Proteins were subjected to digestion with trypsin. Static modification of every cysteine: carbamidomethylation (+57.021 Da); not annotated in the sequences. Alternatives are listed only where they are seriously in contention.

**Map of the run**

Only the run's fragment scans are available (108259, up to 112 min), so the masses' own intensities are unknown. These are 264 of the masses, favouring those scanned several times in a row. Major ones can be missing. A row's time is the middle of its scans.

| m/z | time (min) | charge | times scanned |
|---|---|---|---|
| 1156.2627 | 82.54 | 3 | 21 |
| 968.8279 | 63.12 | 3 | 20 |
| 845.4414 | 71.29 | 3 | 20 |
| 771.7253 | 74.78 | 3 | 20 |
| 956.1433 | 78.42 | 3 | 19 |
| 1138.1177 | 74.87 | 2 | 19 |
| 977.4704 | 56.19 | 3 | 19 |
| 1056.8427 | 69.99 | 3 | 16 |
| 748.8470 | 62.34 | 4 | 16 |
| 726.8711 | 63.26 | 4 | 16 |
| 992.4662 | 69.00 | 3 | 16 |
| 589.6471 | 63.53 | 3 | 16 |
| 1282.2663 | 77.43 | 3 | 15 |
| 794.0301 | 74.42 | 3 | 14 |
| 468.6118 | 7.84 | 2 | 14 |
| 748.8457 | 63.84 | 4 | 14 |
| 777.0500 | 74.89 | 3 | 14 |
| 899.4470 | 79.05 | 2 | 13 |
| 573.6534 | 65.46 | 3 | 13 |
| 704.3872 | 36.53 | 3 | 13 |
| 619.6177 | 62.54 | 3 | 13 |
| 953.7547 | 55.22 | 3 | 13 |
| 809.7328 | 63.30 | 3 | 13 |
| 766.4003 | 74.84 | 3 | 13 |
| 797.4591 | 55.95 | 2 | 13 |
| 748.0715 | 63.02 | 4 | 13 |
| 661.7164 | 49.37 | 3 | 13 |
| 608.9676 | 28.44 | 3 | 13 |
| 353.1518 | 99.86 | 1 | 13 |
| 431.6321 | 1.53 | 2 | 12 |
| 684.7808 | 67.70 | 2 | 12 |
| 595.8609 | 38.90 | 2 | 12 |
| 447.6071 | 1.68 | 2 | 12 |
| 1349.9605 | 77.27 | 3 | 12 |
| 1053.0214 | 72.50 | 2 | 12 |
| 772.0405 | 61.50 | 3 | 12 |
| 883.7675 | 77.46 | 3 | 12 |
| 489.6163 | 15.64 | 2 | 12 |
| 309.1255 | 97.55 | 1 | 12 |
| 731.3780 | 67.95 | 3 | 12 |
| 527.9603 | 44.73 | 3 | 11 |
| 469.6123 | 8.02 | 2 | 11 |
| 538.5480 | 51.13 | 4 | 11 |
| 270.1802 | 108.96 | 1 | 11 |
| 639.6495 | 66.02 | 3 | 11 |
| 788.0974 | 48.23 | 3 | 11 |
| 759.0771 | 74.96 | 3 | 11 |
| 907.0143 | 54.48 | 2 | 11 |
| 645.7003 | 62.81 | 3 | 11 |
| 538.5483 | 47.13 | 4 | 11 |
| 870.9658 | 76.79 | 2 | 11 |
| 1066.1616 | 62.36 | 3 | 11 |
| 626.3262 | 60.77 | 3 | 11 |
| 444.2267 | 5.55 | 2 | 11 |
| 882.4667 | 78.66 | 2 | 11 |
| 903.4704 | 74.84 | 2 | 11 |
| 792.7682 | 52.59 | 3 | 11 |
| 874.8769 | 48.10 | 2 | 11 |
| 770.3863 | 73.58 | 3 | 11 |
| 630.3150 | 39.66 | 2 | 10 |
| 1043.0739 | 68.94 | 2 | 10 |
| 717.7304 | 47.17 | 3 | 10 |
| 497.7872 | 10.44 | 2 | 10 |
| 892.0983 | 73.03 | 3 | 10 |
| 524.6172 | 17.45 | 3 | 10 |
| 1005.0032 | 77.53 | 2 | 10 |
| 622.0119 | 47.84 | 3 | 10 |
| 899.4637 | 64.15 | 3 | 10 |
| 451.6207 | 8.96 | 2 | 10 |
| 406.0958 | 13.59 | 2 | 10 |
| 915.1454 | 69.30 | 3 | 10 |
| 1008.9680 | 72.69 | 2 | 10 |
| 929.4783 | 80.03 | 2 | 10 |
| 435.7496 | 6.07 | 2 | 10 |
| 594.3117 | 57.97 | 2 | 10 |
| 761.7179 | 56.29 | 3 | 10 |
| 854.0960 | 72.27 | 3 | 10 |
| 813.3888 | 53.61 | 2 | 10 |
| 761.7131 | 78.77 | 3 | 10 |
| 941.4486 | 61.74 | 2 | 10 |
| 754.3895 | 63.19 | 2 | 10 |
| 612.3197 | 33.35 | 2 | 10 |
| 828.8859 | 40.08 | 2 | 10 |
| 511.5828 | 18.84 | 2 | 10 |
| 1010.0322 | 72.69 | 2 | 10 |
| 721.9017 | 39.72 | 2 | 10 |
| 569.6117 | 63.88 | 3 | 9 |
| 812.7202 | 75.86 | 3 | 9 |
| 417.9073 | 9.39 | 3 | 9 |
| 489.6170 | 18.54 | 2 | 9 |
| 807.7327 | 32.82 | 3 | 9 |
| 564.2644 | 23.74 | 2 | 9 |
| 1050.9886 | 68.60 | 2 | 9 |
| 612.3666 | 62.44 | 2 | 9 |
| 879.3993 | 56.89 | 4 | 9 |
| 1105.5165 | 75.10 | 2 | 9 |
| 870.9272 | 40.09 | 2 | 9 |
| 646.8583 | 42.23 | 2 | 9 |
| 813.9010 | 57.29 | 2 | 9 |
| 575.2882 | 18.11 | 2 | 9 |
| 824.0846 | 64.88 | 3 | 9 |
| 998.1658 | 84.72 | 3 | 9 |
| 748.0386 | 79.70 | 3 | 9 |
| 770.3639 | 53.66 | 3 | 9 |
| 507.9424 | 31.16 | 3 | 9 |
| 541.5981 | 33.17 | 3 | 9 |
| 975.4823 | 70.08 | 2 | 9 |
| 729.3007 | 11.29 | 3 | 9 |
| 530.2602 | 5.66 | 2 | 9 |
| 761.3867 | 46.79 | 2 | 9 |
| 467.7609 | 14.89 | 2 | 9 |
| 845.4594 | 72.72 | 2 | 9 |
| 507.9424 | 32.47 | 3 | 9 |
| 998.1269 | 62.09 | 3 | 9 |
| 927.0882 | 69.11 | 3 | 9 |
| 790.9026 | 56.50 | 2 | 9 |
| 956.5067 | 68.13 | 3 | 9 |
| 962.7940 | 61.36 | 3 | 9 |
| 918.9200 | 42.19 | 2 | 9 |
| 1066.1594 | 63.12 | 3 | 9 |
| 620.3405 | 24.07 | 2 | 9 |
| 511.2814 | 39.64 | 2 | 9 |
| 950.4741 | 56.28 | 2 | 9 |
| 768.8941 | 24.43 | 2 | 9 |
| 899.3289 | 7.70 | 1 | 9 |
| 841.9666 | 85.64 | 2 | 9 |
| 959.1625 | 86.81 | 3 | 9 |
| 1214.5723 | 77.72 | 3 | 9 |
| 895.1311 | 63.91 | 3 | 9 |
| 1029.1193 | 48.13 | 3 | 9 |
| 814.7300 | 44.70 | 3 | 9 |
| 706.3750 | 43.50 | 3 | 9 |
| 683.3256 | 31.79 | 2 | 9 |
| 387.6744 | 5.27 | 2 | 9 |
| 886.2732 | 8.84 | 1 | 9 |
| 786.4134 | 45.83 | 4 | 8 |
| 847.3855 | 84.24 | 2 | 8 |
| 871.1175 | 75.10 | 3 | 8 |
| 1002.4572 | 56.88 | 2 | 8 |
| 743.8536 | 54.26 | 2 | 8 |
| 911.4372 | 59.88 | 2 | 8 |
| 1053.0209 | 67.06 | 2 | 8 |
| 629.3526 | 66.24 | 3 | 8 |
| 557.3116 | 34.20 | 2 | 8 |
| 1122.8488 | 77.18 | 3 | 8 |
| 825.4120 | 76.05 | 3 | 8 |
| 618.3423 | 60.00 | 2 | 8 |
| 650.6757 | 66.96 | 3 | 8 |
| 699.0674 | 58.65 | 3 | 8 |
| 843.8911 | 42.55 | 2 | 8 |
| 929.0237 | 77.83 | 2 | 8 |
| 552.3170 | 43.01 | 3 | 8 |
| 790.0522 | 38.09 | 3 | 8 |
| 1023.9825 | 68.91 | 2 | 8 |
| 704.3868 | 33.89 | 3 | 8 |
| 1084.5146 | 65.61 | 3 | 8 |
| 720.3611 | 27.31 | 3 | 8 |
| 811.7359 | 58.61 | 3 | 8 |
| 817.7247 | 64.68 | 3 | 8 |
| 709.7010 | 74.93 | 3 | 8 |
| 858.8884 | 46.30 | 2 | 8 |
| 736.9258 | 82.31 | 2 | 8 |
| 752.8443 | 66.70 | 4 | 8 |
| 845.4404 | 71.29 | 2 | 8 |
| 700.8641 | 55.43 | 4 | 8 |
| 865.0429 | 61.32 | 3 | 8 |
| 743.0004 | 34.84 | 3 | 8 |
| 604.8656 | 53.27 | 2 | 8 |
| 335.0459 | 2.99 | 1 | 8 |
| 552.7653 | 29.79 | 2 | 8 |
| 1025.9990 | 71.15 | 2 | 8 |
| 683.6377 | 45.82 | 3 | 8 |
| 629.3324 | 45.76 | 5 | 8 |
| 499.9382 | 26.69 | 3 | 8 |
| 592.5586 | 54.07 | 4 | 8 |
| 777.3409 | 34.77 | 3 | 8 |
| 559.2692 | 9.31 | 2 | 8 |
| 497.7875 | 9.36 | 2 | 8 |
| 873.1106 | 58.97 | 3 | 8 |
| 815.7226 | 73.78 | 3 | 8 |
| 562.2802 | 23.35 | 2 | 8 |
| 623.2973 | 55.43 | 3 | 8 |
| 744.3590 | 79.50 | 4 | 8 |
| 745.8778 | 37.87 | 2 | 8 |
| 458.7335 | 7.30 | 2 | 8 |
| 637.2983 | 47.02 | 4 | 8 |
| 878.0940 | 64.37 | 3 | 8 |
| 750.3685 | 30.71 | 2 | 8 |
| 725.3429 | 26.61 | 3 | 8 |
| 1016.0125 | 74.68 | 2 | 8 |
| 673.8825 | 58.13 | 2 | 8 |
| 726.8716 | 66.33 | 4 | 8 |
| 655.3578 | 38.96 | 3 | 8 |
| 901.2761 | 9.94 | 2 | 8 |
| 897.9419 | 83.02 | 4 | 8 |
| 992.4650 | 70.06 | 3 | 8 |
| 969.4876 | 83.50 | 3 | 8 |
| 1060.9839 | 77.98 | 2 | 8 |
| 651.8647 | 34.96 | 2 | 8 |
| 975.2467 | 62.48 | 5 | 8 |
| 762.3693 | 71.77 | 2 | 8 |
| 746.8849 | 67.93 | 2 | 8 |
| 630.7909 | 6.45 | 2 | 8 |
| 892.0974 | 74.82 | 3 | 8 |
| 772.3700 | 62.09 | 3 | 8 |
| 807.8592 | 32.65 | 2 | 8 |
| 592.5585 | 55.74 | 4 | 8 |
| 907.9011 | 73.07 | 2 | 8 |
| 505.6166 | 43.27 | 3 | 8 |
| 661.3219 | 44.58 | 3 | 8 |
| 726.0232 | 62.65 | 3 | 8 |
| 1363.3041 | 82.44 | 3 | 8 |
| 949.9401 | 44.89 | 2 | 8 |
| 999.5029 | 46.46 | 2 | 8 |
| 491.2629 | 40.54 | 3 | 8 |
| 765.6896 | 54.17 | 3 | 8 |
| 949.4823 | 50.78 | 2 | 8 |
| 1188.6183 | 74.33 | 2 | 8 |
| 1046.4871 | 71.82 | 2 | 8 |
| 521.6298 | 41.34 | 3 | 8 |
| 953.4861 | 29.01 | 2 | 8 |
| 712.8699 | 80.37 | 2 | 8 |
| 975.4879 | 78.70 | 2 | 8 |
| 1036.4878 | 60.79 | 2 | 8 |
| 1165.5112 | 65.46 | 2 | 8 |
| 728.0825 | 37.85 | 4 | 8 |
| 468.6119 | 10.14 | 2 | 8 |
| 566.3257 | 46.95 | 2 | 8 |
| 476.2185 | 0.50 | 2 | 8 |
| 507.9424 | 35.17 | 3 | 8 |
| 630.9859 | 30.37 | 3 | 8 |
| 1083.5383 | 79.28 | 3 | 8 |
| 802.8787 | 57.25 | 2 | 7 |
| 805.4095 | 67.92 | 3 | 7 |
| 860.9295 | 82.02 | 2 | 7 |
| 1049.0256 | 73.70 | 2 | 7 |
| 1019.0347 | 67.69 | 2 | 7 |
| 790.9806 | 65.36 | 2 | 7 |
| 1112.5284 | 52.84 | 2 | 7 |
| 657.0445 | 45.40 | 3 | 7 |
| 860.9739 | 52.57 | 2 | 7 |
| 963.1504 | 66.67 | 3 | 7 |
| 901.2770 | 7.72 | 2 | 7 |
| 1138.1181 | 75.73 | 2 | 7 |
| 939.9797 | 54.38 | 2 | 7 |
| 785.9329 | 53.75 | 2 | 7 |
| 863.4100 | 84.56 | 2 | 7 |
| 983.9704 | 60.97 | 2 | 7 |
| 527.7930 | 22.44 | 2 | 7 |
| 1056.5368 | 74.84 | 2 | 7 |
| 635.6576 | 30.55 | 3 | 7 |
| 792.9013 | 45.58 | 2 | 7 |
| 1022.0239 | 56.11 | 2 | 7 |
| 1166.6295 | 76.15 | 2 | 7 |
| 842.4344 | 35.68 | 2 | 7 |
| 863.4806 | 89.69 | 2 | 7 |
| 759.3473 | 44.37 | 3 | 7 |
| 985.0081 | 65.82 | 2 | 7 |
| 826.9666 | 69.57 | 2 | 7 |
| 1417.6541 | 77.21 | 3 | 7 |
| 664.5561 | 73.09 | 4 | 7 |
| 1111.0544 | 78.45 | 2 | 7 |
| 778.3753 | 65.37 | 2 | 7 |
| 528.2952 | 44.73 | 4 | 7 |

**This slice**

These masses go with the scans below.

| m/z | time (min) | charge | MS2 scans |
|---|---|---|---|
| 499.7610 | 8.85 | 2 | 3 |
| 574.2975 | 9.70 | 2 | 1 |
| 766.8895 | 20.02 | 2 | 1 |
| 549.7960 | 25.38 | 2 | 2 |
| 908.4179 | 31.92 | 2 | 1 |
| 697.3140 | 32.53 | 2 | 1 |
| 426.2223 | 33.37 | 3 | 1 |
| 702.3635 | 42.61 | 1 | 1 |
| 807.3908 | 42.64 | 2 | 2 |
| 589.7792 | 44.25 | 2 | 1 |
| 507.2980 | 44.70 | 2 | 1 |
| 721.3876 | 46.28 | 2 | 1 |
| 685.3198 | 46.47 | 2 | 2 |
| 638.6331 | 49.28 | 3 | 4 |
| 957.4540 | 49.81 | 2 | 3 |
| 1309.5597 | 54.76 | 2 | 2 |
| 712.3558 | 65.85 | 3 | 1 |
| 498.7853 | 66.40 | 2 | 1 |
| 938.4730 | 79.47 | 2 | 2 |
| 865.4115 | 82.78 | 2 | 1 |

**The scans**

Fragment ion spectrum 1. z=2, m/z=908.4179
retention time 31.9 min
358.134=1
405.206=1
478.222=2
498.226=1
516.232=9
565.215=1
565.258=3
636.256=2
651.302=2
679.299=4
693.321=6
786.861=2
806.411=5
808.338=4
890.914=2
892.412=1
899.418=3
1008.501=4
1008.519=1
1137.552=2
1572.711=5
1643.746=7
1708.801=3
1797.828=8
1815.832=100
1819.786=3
Candidate peptides: {"TAASGQYETTLQSEMAK": "very high"}
Peak labels:
| m/z | ion |
|---|---|
| 1815.832 | precursor |
| 516.232 | b_6 |
| 1643.746 | y_15 |
| 693.321 | y_6 |
| 806.411 | y_7 |
| 1572.711 | y_14 |
| 1008.501 | y_9 |
| 679.299 | b_7 |
| 808.338 | b_8 |
| 565.258 | y_5 |
| 899.418 | precursor-H2O++ |
| 786.861 | y_14++ |
| 478.222 | y_4 |
| 1137.552 | y_10 |
| 651.302 | a_7 |
| 498.226 | b_6-H2O |

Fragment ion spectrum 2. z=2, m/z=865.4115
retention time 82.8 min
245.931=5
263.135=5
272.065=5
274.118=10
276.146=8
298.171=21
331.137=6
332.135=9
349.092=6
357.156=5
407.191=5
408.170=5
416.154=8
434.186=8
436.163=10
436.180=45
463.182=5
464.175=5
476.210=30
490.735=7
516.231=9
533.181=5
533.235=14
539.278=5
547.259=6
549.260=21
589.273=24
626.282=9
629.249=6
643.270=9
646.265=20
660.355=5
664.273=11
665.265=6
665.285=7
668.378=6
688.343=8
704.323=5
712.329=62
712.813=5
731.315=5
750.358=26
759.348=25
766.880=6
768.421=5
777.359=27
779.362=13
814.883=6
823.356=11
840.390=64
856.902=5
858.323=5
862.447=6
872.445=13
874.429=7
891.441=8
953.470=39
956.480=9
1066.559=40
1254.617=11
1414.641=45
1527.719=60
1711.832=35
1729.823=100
Candidate peptides: {"TTLCGMLIQYLCEK": "very high"}
Peak labels:
| m/z | ion |
|---|---|
| 1729.823 | precursor |
| 840.390 | y_6 |
| 712.329 | y_5 |
| 1527.719 | y_12 |
| 1414.641 | y_11 |
| 436.180 | y_3 |
| 1066.559 | y_8 |
| 953.470 | y_7 |
| 476.210 | b_4 |
| 777.359 | b_7 |
| 759.348 | b_7-H2O |
| 298.171 | b_3-H2O |
| 549.260 | y_4 |
| 646.265 | b_6-H2O |
| 533.235 | b_5 |
| 872.445 | b_8-H2O |
| 1254.617 | y_10 |
| 664.273 | b_6 |
| 823.356 | y_6-NH3 |
| 274.118 | internal-LC |
| 814.883 | y_13++ |
| 856.902 | precursor-NH3++ |

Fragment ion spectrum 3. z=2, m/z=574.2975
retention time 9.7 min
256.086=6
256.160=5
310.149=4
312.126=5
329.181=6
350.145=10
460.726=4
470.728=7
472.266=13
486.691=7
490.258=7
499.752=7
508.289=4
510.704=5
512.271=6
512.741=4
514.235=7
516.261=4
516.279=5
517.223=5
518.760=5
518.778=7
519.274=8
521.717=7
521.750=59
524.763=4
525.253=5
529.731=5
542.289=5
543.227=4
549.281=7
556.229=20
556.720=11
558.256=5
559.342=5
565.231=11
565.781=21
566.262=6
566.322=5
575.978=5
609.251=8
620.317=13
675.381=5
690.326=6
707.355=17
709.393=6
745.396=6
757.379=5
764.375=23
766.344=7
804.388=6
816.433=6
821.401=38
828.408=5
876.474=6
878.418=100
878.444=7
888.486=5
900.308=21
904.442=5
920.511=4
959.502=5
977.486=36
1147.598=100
Candidate peptides: {"VAVGGGSAIDSSK": "very high"}
Peak labels:
| m/z | ion |
|---|---|
| 878.418 | y_10 |
| 1147.598 | precursor |
| 821.401 | y_9 |
| 977.486 | y_11 |
| 764.375 | y_8 |
| 565.781 | precursor-NH3++ |
| 707.355 | y_7 |
| 620.317 | y_6 |
| 549.281 | y_5 |
| 690.326 | y_7-NH3 |
| 329.181 | internal-GSAI |
| 516.261 | y_12-NH3++ |
| 524.763 | y_12++ |

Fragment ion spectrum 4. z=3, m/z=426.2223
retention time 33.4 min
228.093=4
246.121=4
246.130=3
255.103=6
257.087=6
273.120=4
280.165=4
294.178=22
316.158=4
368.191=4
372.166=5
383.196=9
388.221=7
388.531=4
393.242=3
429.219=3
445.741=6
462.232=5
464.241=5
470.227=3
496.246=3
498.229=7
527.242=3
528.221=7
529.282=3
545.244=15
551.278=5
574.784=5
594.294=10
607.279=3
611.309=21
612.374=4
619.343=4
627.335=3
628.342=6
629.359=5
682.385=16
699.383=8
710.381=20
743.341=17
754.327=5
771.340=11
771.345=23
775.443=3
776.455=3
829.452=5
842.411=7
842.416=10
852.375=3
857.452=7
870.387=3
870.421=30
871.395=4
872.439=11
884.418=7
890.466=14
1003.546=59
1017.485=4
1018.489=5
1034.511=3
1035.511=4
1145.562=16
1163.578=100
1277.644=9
Candidate peptides: {"ICLDRPEVFK": "very high"}
Peak labels:
| m/z | ion |
|---|---|
| 1163.578 | y_9 |
| 1003.546 | y_8 |
| 294.178 | y_2 |
| 1145.562 | y_9-H2O |
| 545.244 | internal-CLDR |
| 890.466 | y_7 |
| 872.439 | y_7-H2O |
| 884.418 | b_7 |
| 498.229 | internal-DRPE |
| 388.221 | y_6++ |
| 445.741 | y_7++ |
| 388.531 | y_9+++ |
| 619.343 | y_5 |
| 393.242 | y_3 |
| 775.443 | y_6 |
| 246.130 | a_2 |

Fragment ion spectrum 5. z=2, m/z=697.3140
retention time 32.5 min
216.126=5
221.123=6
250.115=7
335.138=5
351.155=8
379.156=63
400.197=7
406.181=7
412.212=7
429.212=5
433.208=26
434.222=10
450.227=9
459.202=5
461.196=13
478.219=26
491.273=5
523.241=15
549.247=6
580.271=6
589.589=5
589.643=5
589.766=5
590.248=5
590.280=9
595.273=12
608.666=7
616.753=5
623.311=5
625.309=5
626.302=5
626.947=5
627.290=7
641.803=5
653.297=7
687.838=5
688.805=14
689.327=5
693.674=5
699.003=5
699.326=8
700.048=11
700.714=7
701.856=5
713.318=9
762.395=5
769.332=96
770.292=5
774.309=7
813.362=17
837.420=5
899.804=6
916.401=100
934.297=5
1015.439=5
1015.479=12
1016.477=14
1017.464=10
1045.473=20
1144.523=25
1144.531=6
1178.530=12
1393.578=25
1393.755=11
Candidate peptides: {"TNYVFGYDGTEK": "very high"}
Peak labels:
| m/z | ion |
|---|---|
| 916.401 | y_8 |
| 769.332 | y_7 |
| 379.156 | b_3 |
| 478.219 | b_4 |
| 1016.477 | y_9 13C |
| 688.805 | precursor-NH3++ |
| 461.196 | b_4-NH3 |
| 1015.479 | y_9 |
| 1178.530 | y_10 |
| 434.222 | y_4 |
| 549.247 | y_5 |
| 589.766 | y_10++ |

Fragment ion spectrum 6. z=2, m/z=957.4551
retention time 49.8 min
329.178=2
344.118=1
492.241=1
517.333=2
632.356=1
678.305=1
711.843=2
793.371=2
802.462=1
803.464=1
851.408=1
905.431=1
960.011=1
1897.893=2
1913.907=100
Candidate peptides: {"TNLYADGDFDGIDKLEK": "high"}
Peak labels:
| m/z | ion |
|---|---|
| 1913.907 | precursor |
| 329.178 | b_3 |
| 711.843 | y_13++ |
| 793.371 | y_14++ |
| 517.333 | y_4 |
| 632.356 | y_5 |
| 492.241 | b_4 |
| 678.305 | b_6 |
| 802.462 | y_7 |

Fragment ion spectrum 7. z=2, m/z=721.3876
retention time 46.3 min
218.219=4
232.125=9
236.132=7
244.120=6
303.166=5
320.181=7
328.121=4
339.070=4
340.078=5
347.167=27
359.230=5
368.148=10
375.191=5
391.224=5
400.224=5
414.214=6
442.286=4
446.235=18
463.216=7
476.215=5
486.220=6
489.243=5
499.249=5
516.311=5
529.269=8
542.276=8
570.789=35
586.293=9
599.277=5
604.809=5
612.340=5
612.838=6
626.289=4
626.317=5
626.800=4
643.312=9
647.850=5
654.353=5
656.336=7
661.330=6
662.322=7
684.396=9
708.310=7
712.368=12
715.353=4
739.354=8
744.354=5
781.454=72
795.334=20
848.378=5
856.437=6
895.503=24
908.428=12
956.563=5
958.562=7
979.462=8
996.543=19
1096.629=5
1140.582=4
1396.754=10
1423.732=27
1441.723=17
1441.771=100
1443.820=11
Candidate peptides: {"FAQVTNPPIDAIR": "very high"}
Peak labels:
| m/z | ion |
|---|---|
| 1441.771 | precursor |
| 781.454 | y_7 |
| 347.167 | b_3 |
| 895.503 | y_8 |
| 996.543 | y_9 |
| 446.235 | b_4 |
| 643.312 | b_6-H2O |
| 684.396 | y_6 |
| 529.269 | b_5-H2O |
| 661.330 | b_6 |
| 612.838 | y_11++ 13C |
| 647.850 | y_12++ |
| 612.340 | y_11++ |
| 391.224 | y_7++ |

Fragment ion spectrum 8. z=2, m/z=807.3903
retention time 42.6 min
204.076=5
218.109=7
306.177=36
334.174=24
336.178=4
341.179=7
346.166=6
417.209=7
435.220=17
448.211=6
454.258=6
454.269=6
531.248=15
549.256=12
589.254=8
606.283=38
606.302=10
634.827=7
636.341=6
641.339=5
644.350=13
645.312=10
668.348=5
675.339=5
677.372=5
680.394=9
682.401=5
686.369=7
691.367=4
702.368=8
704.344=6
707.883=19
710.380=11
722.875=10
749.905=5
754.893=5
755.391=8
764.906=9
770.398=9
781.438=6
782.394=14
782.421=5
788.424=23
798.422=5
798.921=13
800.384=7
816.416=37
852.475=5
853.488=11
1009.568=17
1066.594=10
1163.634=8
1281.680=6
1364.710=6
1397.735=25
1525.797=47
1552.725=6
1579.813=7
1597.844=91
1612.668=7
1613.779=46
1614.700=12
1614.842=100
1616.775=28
Candidate peptides: no confident match

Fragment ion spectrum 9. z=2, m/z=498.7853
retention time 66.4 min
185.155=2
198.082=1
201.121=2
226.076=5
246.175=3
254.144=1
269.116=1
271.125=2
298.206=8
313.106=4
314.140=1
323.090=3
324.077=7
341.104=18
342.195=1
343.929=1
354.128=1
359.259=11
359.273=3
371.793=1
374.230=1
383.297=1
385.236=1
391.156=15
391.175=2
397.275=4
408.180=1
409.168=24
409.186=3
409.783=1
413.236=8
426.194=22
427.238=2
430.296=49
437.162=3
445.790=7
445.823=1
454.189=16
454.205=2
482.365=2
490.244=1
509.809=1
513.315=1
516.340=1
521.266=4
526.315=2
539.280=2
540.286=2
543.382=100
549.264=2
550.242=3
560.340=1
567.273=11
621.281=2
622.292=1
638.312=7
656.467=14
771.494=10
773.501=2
Candidate peptides: {"[Gln->pyro-Glu]-QNDILAIVK": "very high"}
Peak labels:
| m/z | ion |
|---|---|
| 543.382 | y_5 |
| 430.296 | y_4 |
| 426.194 | a_4 |
| 341.104 | b_3 |
| 454.189 | b_4 |
| 656.467 | y_6 |
| 567.273 | b_5 |
| 359.259 | y_3 |
| 771.494 | y_7 |
| 413.236 | internal-DILA |
| 324.077 | b_3-NH3 |
| 638.312 | b_6 |
| 226.076 | b_2 |
| 397.275 | internal-LAIV |
| 313.106 | a_3 |
| 437.162 | b_4-NH3 |
| 323.090 | b_3-H2O |
| 550.242 | b_5-NH3 |
| 246.175 | y_2 |
| 621.281 | b_6-NH3 |
| 539.280 | a_5 |
| 549.264 | b_5-H2O |

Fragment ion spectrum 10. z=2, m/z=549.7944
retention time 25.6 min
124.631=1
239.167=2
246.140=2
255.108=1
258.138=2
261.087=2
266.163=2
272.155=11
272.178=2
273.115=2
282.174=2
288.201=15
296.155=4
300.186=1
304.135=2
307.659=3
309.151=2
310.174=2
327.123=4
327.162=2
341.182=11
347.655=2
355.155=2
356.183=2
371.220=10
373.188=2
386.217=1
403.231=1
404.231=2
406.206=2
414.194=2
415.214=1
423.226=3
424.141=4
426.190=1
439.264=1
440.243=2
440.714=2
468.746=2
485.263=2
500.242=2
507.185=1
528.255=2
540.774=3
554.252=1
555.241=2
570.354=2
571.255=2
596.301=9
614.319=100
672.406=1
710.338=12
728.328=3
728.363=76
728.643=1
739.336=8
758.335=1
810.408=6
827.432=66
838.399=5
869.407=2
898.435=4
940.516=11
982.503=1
Candidate peptides: {"SAIVNPNDLR": "very high"}
Peak labels:
| m/z | ion |
|---|---|
| 614.319 | y_5 |
| 728.363 | y_6 |
| 827.432 | y_7 |
| 288.201 | y_2 |
| 272.155 | b_3 |
| 940.516 | y_8 |
| 810.408 | y_7-NH3 |
| 500.242 | y_4-NH3 |
| 485.263 | b_5 |
| 403.231 | y_3 |

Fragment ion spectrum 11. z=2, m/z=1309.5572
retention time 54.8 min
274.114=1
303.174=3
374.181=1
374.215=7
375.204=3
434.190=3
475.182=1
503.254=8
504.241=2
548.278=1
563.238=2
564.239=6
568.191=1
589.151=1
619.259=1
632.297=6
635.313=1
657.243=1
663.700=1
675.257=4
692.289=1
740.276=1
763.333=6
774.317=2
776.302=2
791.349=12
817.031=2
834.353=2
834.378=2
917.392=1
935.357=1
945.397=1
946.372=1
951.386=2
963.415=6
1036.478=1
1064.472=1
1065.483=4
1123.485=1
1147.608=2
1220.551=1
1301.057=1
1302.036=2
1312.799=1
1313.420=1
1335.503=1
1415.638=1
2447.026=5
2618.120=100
Candidate peptides: {"ATNFEEVCLGYNQEEAMEEAQR": "very high"}
Peak labels:
| m/z | ion |
|---|---|
| 791.349 | b_7 |
| 503.254 | y_4 |
| 374.215 | y_3 |
| 632.297 | y_5 |
| 963.415 | y_8 |
| 763.333 | y_6 |
| 675.257 | b_6-NH3 |
| 303.174 | y_2 |
| 951.386 | b_8 |
| 774.317 | b_7-NH3 |
| 563.238 | b_5 |
| 834.378 | y_7 |
| 946.372 | y_8-NH3 |
| 1064.472 | b_9 |
| 945.397 | y_8-H2O |
| 1301.057 | precursor-NH3++ |
| 692.289 | b_6 |
| 1036.478 | a_9 |

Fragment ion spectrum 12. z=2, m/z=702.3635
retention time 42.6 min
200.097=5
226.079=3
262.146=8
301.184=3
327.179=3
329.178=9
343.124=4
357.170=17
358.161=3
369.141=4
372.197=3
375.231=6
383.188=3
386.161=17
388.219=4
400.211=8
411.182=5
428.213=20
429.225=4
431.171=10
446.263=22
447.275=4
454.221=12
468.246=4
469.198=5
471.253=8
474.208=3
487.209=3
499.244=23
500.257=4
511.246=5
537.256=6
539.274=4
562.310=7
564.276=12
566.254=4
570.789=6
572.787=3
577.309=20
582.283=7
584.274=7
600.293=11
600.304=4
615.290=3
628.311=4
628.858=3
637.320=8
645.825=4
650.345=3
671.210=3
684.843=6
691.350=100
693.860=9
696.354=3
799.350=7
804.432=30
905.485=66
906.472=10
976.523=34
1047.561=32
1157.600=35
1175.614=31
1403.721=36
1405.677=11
Candidate peptides: {"LDQAATINMALSR": "very high"}
Peak labels:
| m/z | ion |
|---|---|
| 691.350 | y_6 |
| 905.485 | y_8 |
| 1403.721 | precursor |
| 1157.600 | y_11-H2O |
| 976.523 | y_9 |
| 1047.561 | y_10 |
| 1175.614 | y_11 |
| 804.432 | y_7 |
| 499.244 | b_5 |
| 446.263 | y_4 |
| 577.309 | y_5 |
| 428.213 | b_4 |
| 386.161 | internal-DQAA |
| 357.170 | b_3 |
| 693.860 | precursor-NH3++ |
| 329.178 | a_3 |
| 637.320 | y_12-NH3++ |
| 471.253 | a_5 |
| 262.146 | y_2 |
| 582.283 | b_6-H2O |
| 375.231 | y_3 |
| 411.182 | b_4-NH3 |
| 600.304 | b_6 |
| 645.825 | y_12++ |
| 696.354 | b_7-NH3 |

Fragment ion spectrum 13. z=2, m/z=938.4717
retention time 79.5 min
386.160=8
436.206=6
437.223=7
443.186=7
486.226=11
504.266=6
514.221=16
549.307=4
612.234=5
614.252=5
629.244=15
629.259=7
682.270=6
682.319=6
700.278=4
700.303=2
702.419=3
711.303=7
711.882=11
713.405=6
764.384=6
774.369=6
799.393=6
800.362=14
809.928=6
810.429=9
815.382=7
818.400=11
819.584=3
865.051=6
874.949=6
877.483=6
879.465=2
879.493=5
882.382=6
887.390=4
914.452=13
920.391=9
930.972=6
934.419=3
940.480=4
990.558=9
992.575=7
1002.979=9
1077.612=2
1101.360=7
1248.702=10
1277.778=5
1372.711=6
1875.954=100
Candidate peptides: {"GAEAGGADAVSLINTLTGMK": "very high"}
Peak labels:
| m/z | ion |
|---|---|
| 514.221 | b_7 |
| 486.226 | a_7 |
| 810.429 | y_17++ 13C |
| 990.558 | y_9 |
| 386.160 | b_5 |
| 443.186 | b_6 |
| 629.259 | b_8 |
| 809.928 | y_17++ |
| 682.270 | b_9-H2O |
| 764.384 | y_7 |
| 877.483 | y_8 |
| 700.278 | b_9 |
| 549.307 | y_5 |
| 1077.612 | y_10 |

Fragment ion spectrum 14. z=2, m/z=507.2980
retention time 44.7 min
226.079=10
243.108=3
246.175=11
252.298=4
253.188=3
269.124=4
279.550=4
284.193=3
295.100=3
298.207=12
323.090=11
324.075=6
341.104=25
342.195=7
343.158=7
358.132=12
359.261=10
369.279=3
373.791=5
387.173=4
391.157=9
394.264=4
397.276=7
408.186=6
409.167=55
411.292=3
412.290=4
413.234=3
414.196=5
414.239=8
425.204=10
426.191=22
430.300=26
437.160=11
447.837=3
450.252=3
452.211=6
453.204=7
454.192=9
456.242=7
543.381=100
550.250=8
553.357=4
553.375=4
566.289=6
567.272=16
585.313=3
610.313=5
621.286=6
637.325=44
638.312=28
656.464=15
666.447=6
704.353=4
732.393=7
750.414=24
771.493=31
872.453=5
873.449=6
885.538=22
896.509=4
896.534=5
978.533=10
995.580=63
Against scan 9, the neutral mass is about 17.03 Da heavier. Shared peaks include scan 9's y_2, y_3, y_4, y_5, y_6 and y_7. Moved by the same mass: scan 9's b_2 to 243.108, b_3 to 358.132.
Candidate peptides: {"QNDILAIVK": "very high"}
Peak labels:
| m/z | ion |
|---|---|
| 543.381 | y_5 |
| 637.325 | b_6-H2O |
| 771.493 | y_7 |
| 638.312 | b_6-NH3 |
| 430.300 | y_4 |
| 341.104 | b_3-NH3 |
| 750.414 | b_7-H2O |
| 885.538 | y_8 |
| 567.272 | b_5-NH3 |
| 656.464 | y_6 |
| 358.132 | b_3 |
| 246.175 | y_2 |
| 359.261 | y_3 |
| 226.079 | b_2-NH3 |
| 454.192 | b_4-NH3 |
| 453.204 | b_4-H2O |
| 397.276 | internal-LAIV |
| 343.158 | internal-NDI |
| 456.242 | internal-NDIL |
| 566.289 | b_5-H2O |
| 412.290 | y_4-H2O |
| 243.108 | b_2 |
| 411.292 | internal-ILAI |
| 284.193 | internal-AIV |
| 413.234 | internal-DILA |

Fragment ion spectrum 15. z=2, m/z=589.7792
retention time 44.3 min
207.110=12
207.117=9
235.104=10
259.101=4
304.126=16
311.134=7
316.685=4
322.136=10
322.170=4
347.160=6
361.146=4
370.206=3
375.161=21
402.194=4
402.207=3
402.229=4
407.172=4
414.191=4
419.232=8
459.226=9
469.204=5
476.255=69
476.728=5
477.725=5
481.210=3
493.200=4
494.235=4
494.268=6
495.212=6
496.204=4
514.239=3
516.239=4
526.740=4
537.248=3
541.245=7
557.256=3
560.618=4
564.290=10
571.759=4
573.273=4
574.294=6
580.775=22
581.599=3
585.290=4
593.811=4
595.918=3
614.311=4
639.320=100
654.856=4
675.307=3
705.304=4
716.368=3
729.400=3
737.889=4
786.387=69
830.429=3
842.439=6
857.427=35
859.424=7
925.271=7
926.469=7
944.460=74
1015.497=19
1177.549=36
Candidate peptides: {"YASAFYGPFR": "very high"}
Peak labels:
| m/z | ion |
|---|---|
| 639.320 | y_5 |
| 944.460 | y_8 |
| 786.387 | y_6 |
| 476.255 | y_4 |
| 857.427 | y_7 |
| 580.775 | precursor-H2O++ |
| 375.161 | b_4-H2O |
| 1015.497 | y_9 |
| 304.126 | b_3-H2O |
| 207.110 | a_2 |
| 235.104 | b_2 |
| 322.136 | b_3 |
| 459.226 | y_4-NH3 |
| 419.232 | y_3 |
| 311.134 | internal-FY |
| 926.469 | y_8-H2O |
| 469.204 | internal-SAFY |
| 402.207 | y_3-NH3 |

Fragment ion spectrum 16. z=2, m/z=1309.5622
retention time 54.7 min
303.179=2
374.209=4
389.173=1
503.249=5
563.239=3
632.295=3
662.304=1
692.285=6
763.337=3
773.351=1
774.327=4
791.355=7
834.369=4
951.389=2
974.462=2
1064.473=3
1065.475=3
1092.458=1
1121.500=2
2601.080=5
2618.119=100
The same precursor as scan 11 and at about the same time. Shared peaks include scan 11's b_8, b_9, y_2, y_3, y_4, y_5, y_6 and y_7.
Candidate peptides: {"ATNFEEVCLGYNQEEAMEEAQR": "very high"}
Peak labels:
| m/z | ion |
|---|---|
| 791.355 | b_7 |
| 692.285 | b_6 |
| 503.249 | y_4 |
| 774.327 | b_7-NH3 |
| 374.209 | y_3 |
| 834.369 | y_7 |
| 1065.475 | b_9 13C |
| 632.295 | y_5 |
| 763.337 | y_6 |
| 1064.473 | b_9 |
| 563.239 | b_5 |
| 1121.500 | b_10 |
| 951.389 | b_8 |
| 303.179 | y_2 |
| 773.351 | b_7-H2O |
| 1092.458 | y_9 |

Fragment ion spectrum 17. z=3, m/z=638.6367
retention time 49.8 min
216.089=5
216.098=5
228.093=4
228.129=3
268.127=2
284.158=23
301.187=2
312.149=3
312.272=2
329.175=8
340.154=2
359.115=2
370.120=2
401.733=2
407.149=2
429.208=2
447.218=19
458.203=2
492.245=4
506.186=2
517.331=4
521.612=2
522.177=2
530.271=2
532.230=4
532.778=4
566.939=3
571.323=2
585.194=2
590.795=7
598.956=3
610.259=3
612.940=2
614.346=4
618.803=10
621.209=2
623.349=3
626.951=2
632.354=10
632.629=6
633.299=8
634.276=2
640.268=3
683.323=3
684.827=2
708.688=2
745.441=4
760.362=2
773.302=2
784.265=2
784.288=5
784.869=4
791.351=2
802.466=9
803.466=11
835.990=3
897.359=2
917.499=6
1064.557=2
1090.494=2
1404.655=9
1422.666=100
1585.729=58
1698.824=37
Same neutral mass as scan 6, in a different charge state and at about the same time. Recurring here: that scan's b_3, b_4, y_4, y_5 and y_7.
Candidate peptides: {"TNLYADGDFDGIDKLEK": "very high"}
Peak labels:
| m/z | ion |
|---|---|
| 1422.666 | y_13 |
| 1585.729 | y_14 |
| 1698.824 | y_15 |
| 632.354 | y_5 |
| 618.803 | y_11++ |
| 1404.655 | y_13-H2O |
| 802.466 | y_7 |
| 329.175 | b_3 |
| 632.629 | precursor-H2O+++ |
| 917.499 | y_8 |
| 216.098 | b_2 |
| 784.869 | y_14-NH3++ |
| 745.441 | y_6 |
| 532.778 | y_9++ |
| 492.245 | b_4 |
| 517.331 | y_4 |
| 614.346 | y_5-H2O |
| 566.939 | y_15+++ |
| 312.149 | b_3-NH3 |
| 401.733 | y_7++ |
| 301.187 | a_3 |
| 1064.557 | y_9 |
| 359.115 | internal-ADGD |

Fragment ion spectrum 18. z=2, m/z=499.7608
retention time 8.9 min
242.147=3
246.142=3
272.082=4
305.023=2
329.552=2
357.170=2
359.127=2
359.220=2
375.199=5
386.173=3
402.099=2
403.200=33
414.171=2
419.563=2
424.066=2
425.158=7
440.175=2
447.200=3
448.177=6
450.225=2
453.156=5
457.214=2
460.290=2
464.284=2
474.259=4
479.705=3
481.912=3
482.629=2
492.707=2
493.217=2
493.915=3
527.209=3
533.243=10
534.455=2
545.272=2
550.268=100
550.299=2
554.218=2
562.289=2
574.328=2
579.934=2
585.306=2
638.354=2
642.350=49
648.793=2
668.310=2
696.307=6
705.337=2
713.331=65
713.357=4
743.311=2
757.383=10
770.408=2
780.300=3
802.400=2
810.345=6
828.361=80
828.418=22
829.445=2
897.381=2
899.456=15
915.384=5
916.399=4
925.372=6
Candidate peptides: {"VAADPAVAER": "very high"}
Peak labels:
| m/z | ion |
|---|---|
| 642.350 | y_6 |
| 828.418 | y_8 |
| 899.456 | y_9 |
| 757.383 | y_7 |
| 375.199 | y_3 |
| 474.259 | y_4 |
| 242.147 | b_3 |
| 357.170 | b_4 |
| 450.225 | y_9++ |

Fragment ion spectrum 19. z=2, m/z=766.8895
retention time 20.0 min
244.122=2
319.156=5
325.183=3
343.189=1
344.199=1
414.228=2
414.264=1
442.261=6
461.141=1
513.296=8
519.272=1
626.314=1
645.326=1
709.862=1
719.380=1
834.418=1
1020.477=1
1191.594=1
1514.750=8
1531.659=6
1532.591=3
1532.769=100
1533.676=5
Candidate peptides: not identified

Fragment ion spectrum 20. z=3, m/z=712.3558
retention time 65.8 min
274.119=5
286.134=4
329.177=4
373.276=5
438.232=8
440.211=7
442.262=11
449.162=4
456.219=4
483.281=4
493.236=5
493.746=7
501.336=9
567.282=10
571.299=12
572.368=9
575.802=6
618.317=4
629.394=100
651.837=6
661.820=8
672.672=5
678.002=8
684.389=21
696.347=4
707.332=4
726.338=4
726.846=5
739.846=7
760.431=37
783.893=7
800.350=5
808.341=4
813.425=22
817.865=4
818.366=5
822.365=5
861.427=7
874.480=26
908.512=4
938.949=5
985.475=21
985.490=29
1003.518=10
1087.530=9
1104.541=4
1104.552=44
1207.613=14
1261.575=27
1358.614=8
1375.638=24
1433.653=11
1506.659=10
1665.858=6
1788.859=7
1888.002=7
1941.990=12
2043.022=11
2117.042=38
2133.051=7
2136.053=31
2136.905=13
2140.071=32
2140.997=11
Candidate peptides: {"AKEIELEDGFENMGAQIIK": "low", "AKEIELEDGFENMGAQLIK": "low"}
These differ only by I and L, which have the same mass.
Peak labels, assuming the first:
| m/z | ion |
|---|---|
| 629.394 | y_6 |
| 760.431 | y_7 |
| 985.490 | b_9 |
| 1261.575 | b_11 |
| 874.480 | y_8 |
| 1375.638 | b_12 |
| 813.425 | b_7 |
| 684.389 | b_6 |
| 1207.613 | y_11 |
| 571.299 | b_5 |
| 1433.653 | y_13-H2O |
| 442.262 | b_4 |
| 1003.518 | y_9 |
| 567.282 | y_10-NH3++ |
| 1506.659 | b_13 |
| 501.336 | y_4 |
| 572.368 | y_5 |
| 1358.614 | b_12-NH3 |
| 661.820 | y_12++ |
| 493.746 | y_9-NH3++ |
| 1788.859 | y_16-H2O |
| 575.802 | y_10++ |
| 373.276 | y_3 |
| 493.236 | b_9++ |
| 818.366 | b_15++ 13C |
| 726.846 | y_13++ 13C |
| 329.177 | b_3 |
| 456.219 | b_8-NH3++ |
| 817.865 | b_15++ |
| 726.338 | y_13++ |
| 449.162 | internal-EDGF |

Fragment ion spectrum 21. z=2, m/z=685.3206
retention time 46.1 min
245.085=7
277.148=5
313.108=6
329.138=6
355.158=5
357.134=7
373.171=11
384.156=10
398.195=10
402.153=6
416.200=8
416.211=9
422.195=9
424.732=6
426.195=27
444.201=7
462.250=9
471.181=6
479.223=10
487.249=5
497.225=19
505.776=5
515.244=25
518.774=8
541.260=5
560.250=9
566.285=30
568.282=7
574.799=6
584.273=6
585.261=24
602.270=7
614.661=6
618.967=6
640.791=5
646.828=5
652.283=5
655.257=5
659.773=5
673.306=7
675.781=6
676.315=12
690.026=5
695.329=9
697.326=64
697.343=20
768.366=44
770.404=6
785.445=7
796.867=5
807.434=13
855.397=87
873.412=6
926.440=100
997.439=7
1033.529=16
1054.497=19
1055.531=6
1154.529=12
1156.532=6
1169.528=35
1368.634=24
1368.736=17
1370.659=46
Candidate peptides: {"SIDGAASAMDYIR": "very high"}
Peak labels:
| m/z | ion |
|---|---|
| 926.440 | y_8 |
| 855.397 | y_7 |
| 697.326 | y_5 |
| 768.366 | y_6 |
| 1169.528 | y_11 |
| 566.285 | y_4 |
| 426.195 | b_5-H2O |
| 515.244 | b_6 |
| 585.261 | y_11++ |
| 497.225 | b_6-H2O |
| 1054.497 | y_10 |
| 676.315 | precursor-H2O++ |
| 373.171 | b_4 |
| 416.211 | a_5 |
| 444.201 | b_5 |
| 673.306 | b_8 |
| 602.270 | b_7 |
| 584.273 | b_7-H2O |
| 487.249 | a_6 |
| 355.158 | b_4-H2O |

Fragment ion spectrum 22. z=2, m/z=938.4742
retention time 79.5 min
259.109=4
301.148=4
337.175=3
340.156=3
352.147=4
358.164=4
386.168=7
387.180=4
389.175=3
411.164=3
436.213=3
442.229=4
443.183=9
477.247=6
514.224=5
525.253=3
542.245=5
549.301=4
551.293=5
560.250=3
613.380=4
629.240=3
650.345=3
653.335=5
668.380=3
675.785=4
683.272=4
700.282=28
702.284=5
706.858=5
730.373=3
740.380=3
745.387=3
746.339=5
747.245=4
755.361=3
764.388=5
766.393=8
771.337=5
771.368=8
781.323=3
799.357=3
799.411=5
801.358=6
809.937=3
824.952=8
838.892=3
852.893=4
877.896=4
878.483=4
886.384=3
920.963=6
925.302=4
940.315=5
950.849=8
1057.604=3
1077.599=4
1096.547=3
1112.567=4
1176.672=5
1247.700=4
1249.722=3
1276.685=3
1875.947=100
The same precursor as scan 13 and at about the same time. Shared peaks include that scan's b_5, b_6, b_7, b_9, y_5, y_7, y_10 and y_17++.
Candidate peptides: {"GAEAGGADAVSLINTLTGMK": "very high"}
Peak labels:
| m/z | ion |
|---|---|
| 1875.947 | precursor |
| 700.282 | b_9 |
| 443.183 | b_6 |
| 386.168 | b_5 |
| 764.388 | y_7 |
| 514.224 | b_7 |
| 1176.672 | y_11 |
| 549.301 | y_5 |
| 1077.599 | y_10 |
| 1112.567 | b_13 |
| 1247.700 | y_12 |
| 886.384 | b_11 |
| 650.345 | y_6 |
| 799.357 | b_10 |
| 809.937 | y_17++ |

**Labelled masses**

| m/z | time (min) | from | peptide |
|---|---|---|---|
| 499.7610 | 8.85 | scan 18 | VAADPAVAER |
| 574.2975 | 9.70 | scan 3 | VAVGGGSAIDSSK |
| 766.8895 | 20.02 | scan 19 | no label |
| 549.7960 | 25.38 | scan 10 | SAIVNPNDLR |
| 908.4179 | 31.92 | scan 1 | TAASGQYETTLQSEMAK |
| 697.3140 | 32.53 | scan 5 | TNYVFGYDGTEK |
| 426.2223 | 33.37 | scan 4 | ICLDRPEVFK |
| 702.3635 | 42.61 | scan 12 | LDQAATINMALSR |
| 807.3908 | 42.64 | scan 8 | no label |
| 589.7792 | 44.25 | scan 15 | YASAFYGPFR |
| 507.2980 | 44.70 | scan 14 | QNDILAIVK |
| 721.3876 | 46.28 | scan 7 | FAQVTNPPIDAIR |
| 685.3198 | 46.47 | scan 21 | SIDGAASAMDYIR |
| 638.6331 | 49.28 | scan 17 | TNLYADGDFDGIDKLEK |
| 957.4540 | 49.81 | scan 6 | TNLYADGDFDGIDKLEK |
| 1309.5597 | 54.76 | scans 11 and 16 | ATNFEEVCLGYNQEEAMEEAQR |
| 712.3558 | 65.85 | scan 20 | AKEIELEDGFENMGAQIIK (I or L uncertain) |
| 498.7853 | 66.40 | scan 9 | [Gln->pyro-Glu]-QNDILAIVK |
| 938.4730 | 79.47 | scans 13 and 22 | GAEAGGADAVSLINTLTGMK |
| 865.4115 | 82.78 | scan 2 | TTLCGMLIQYLCEK |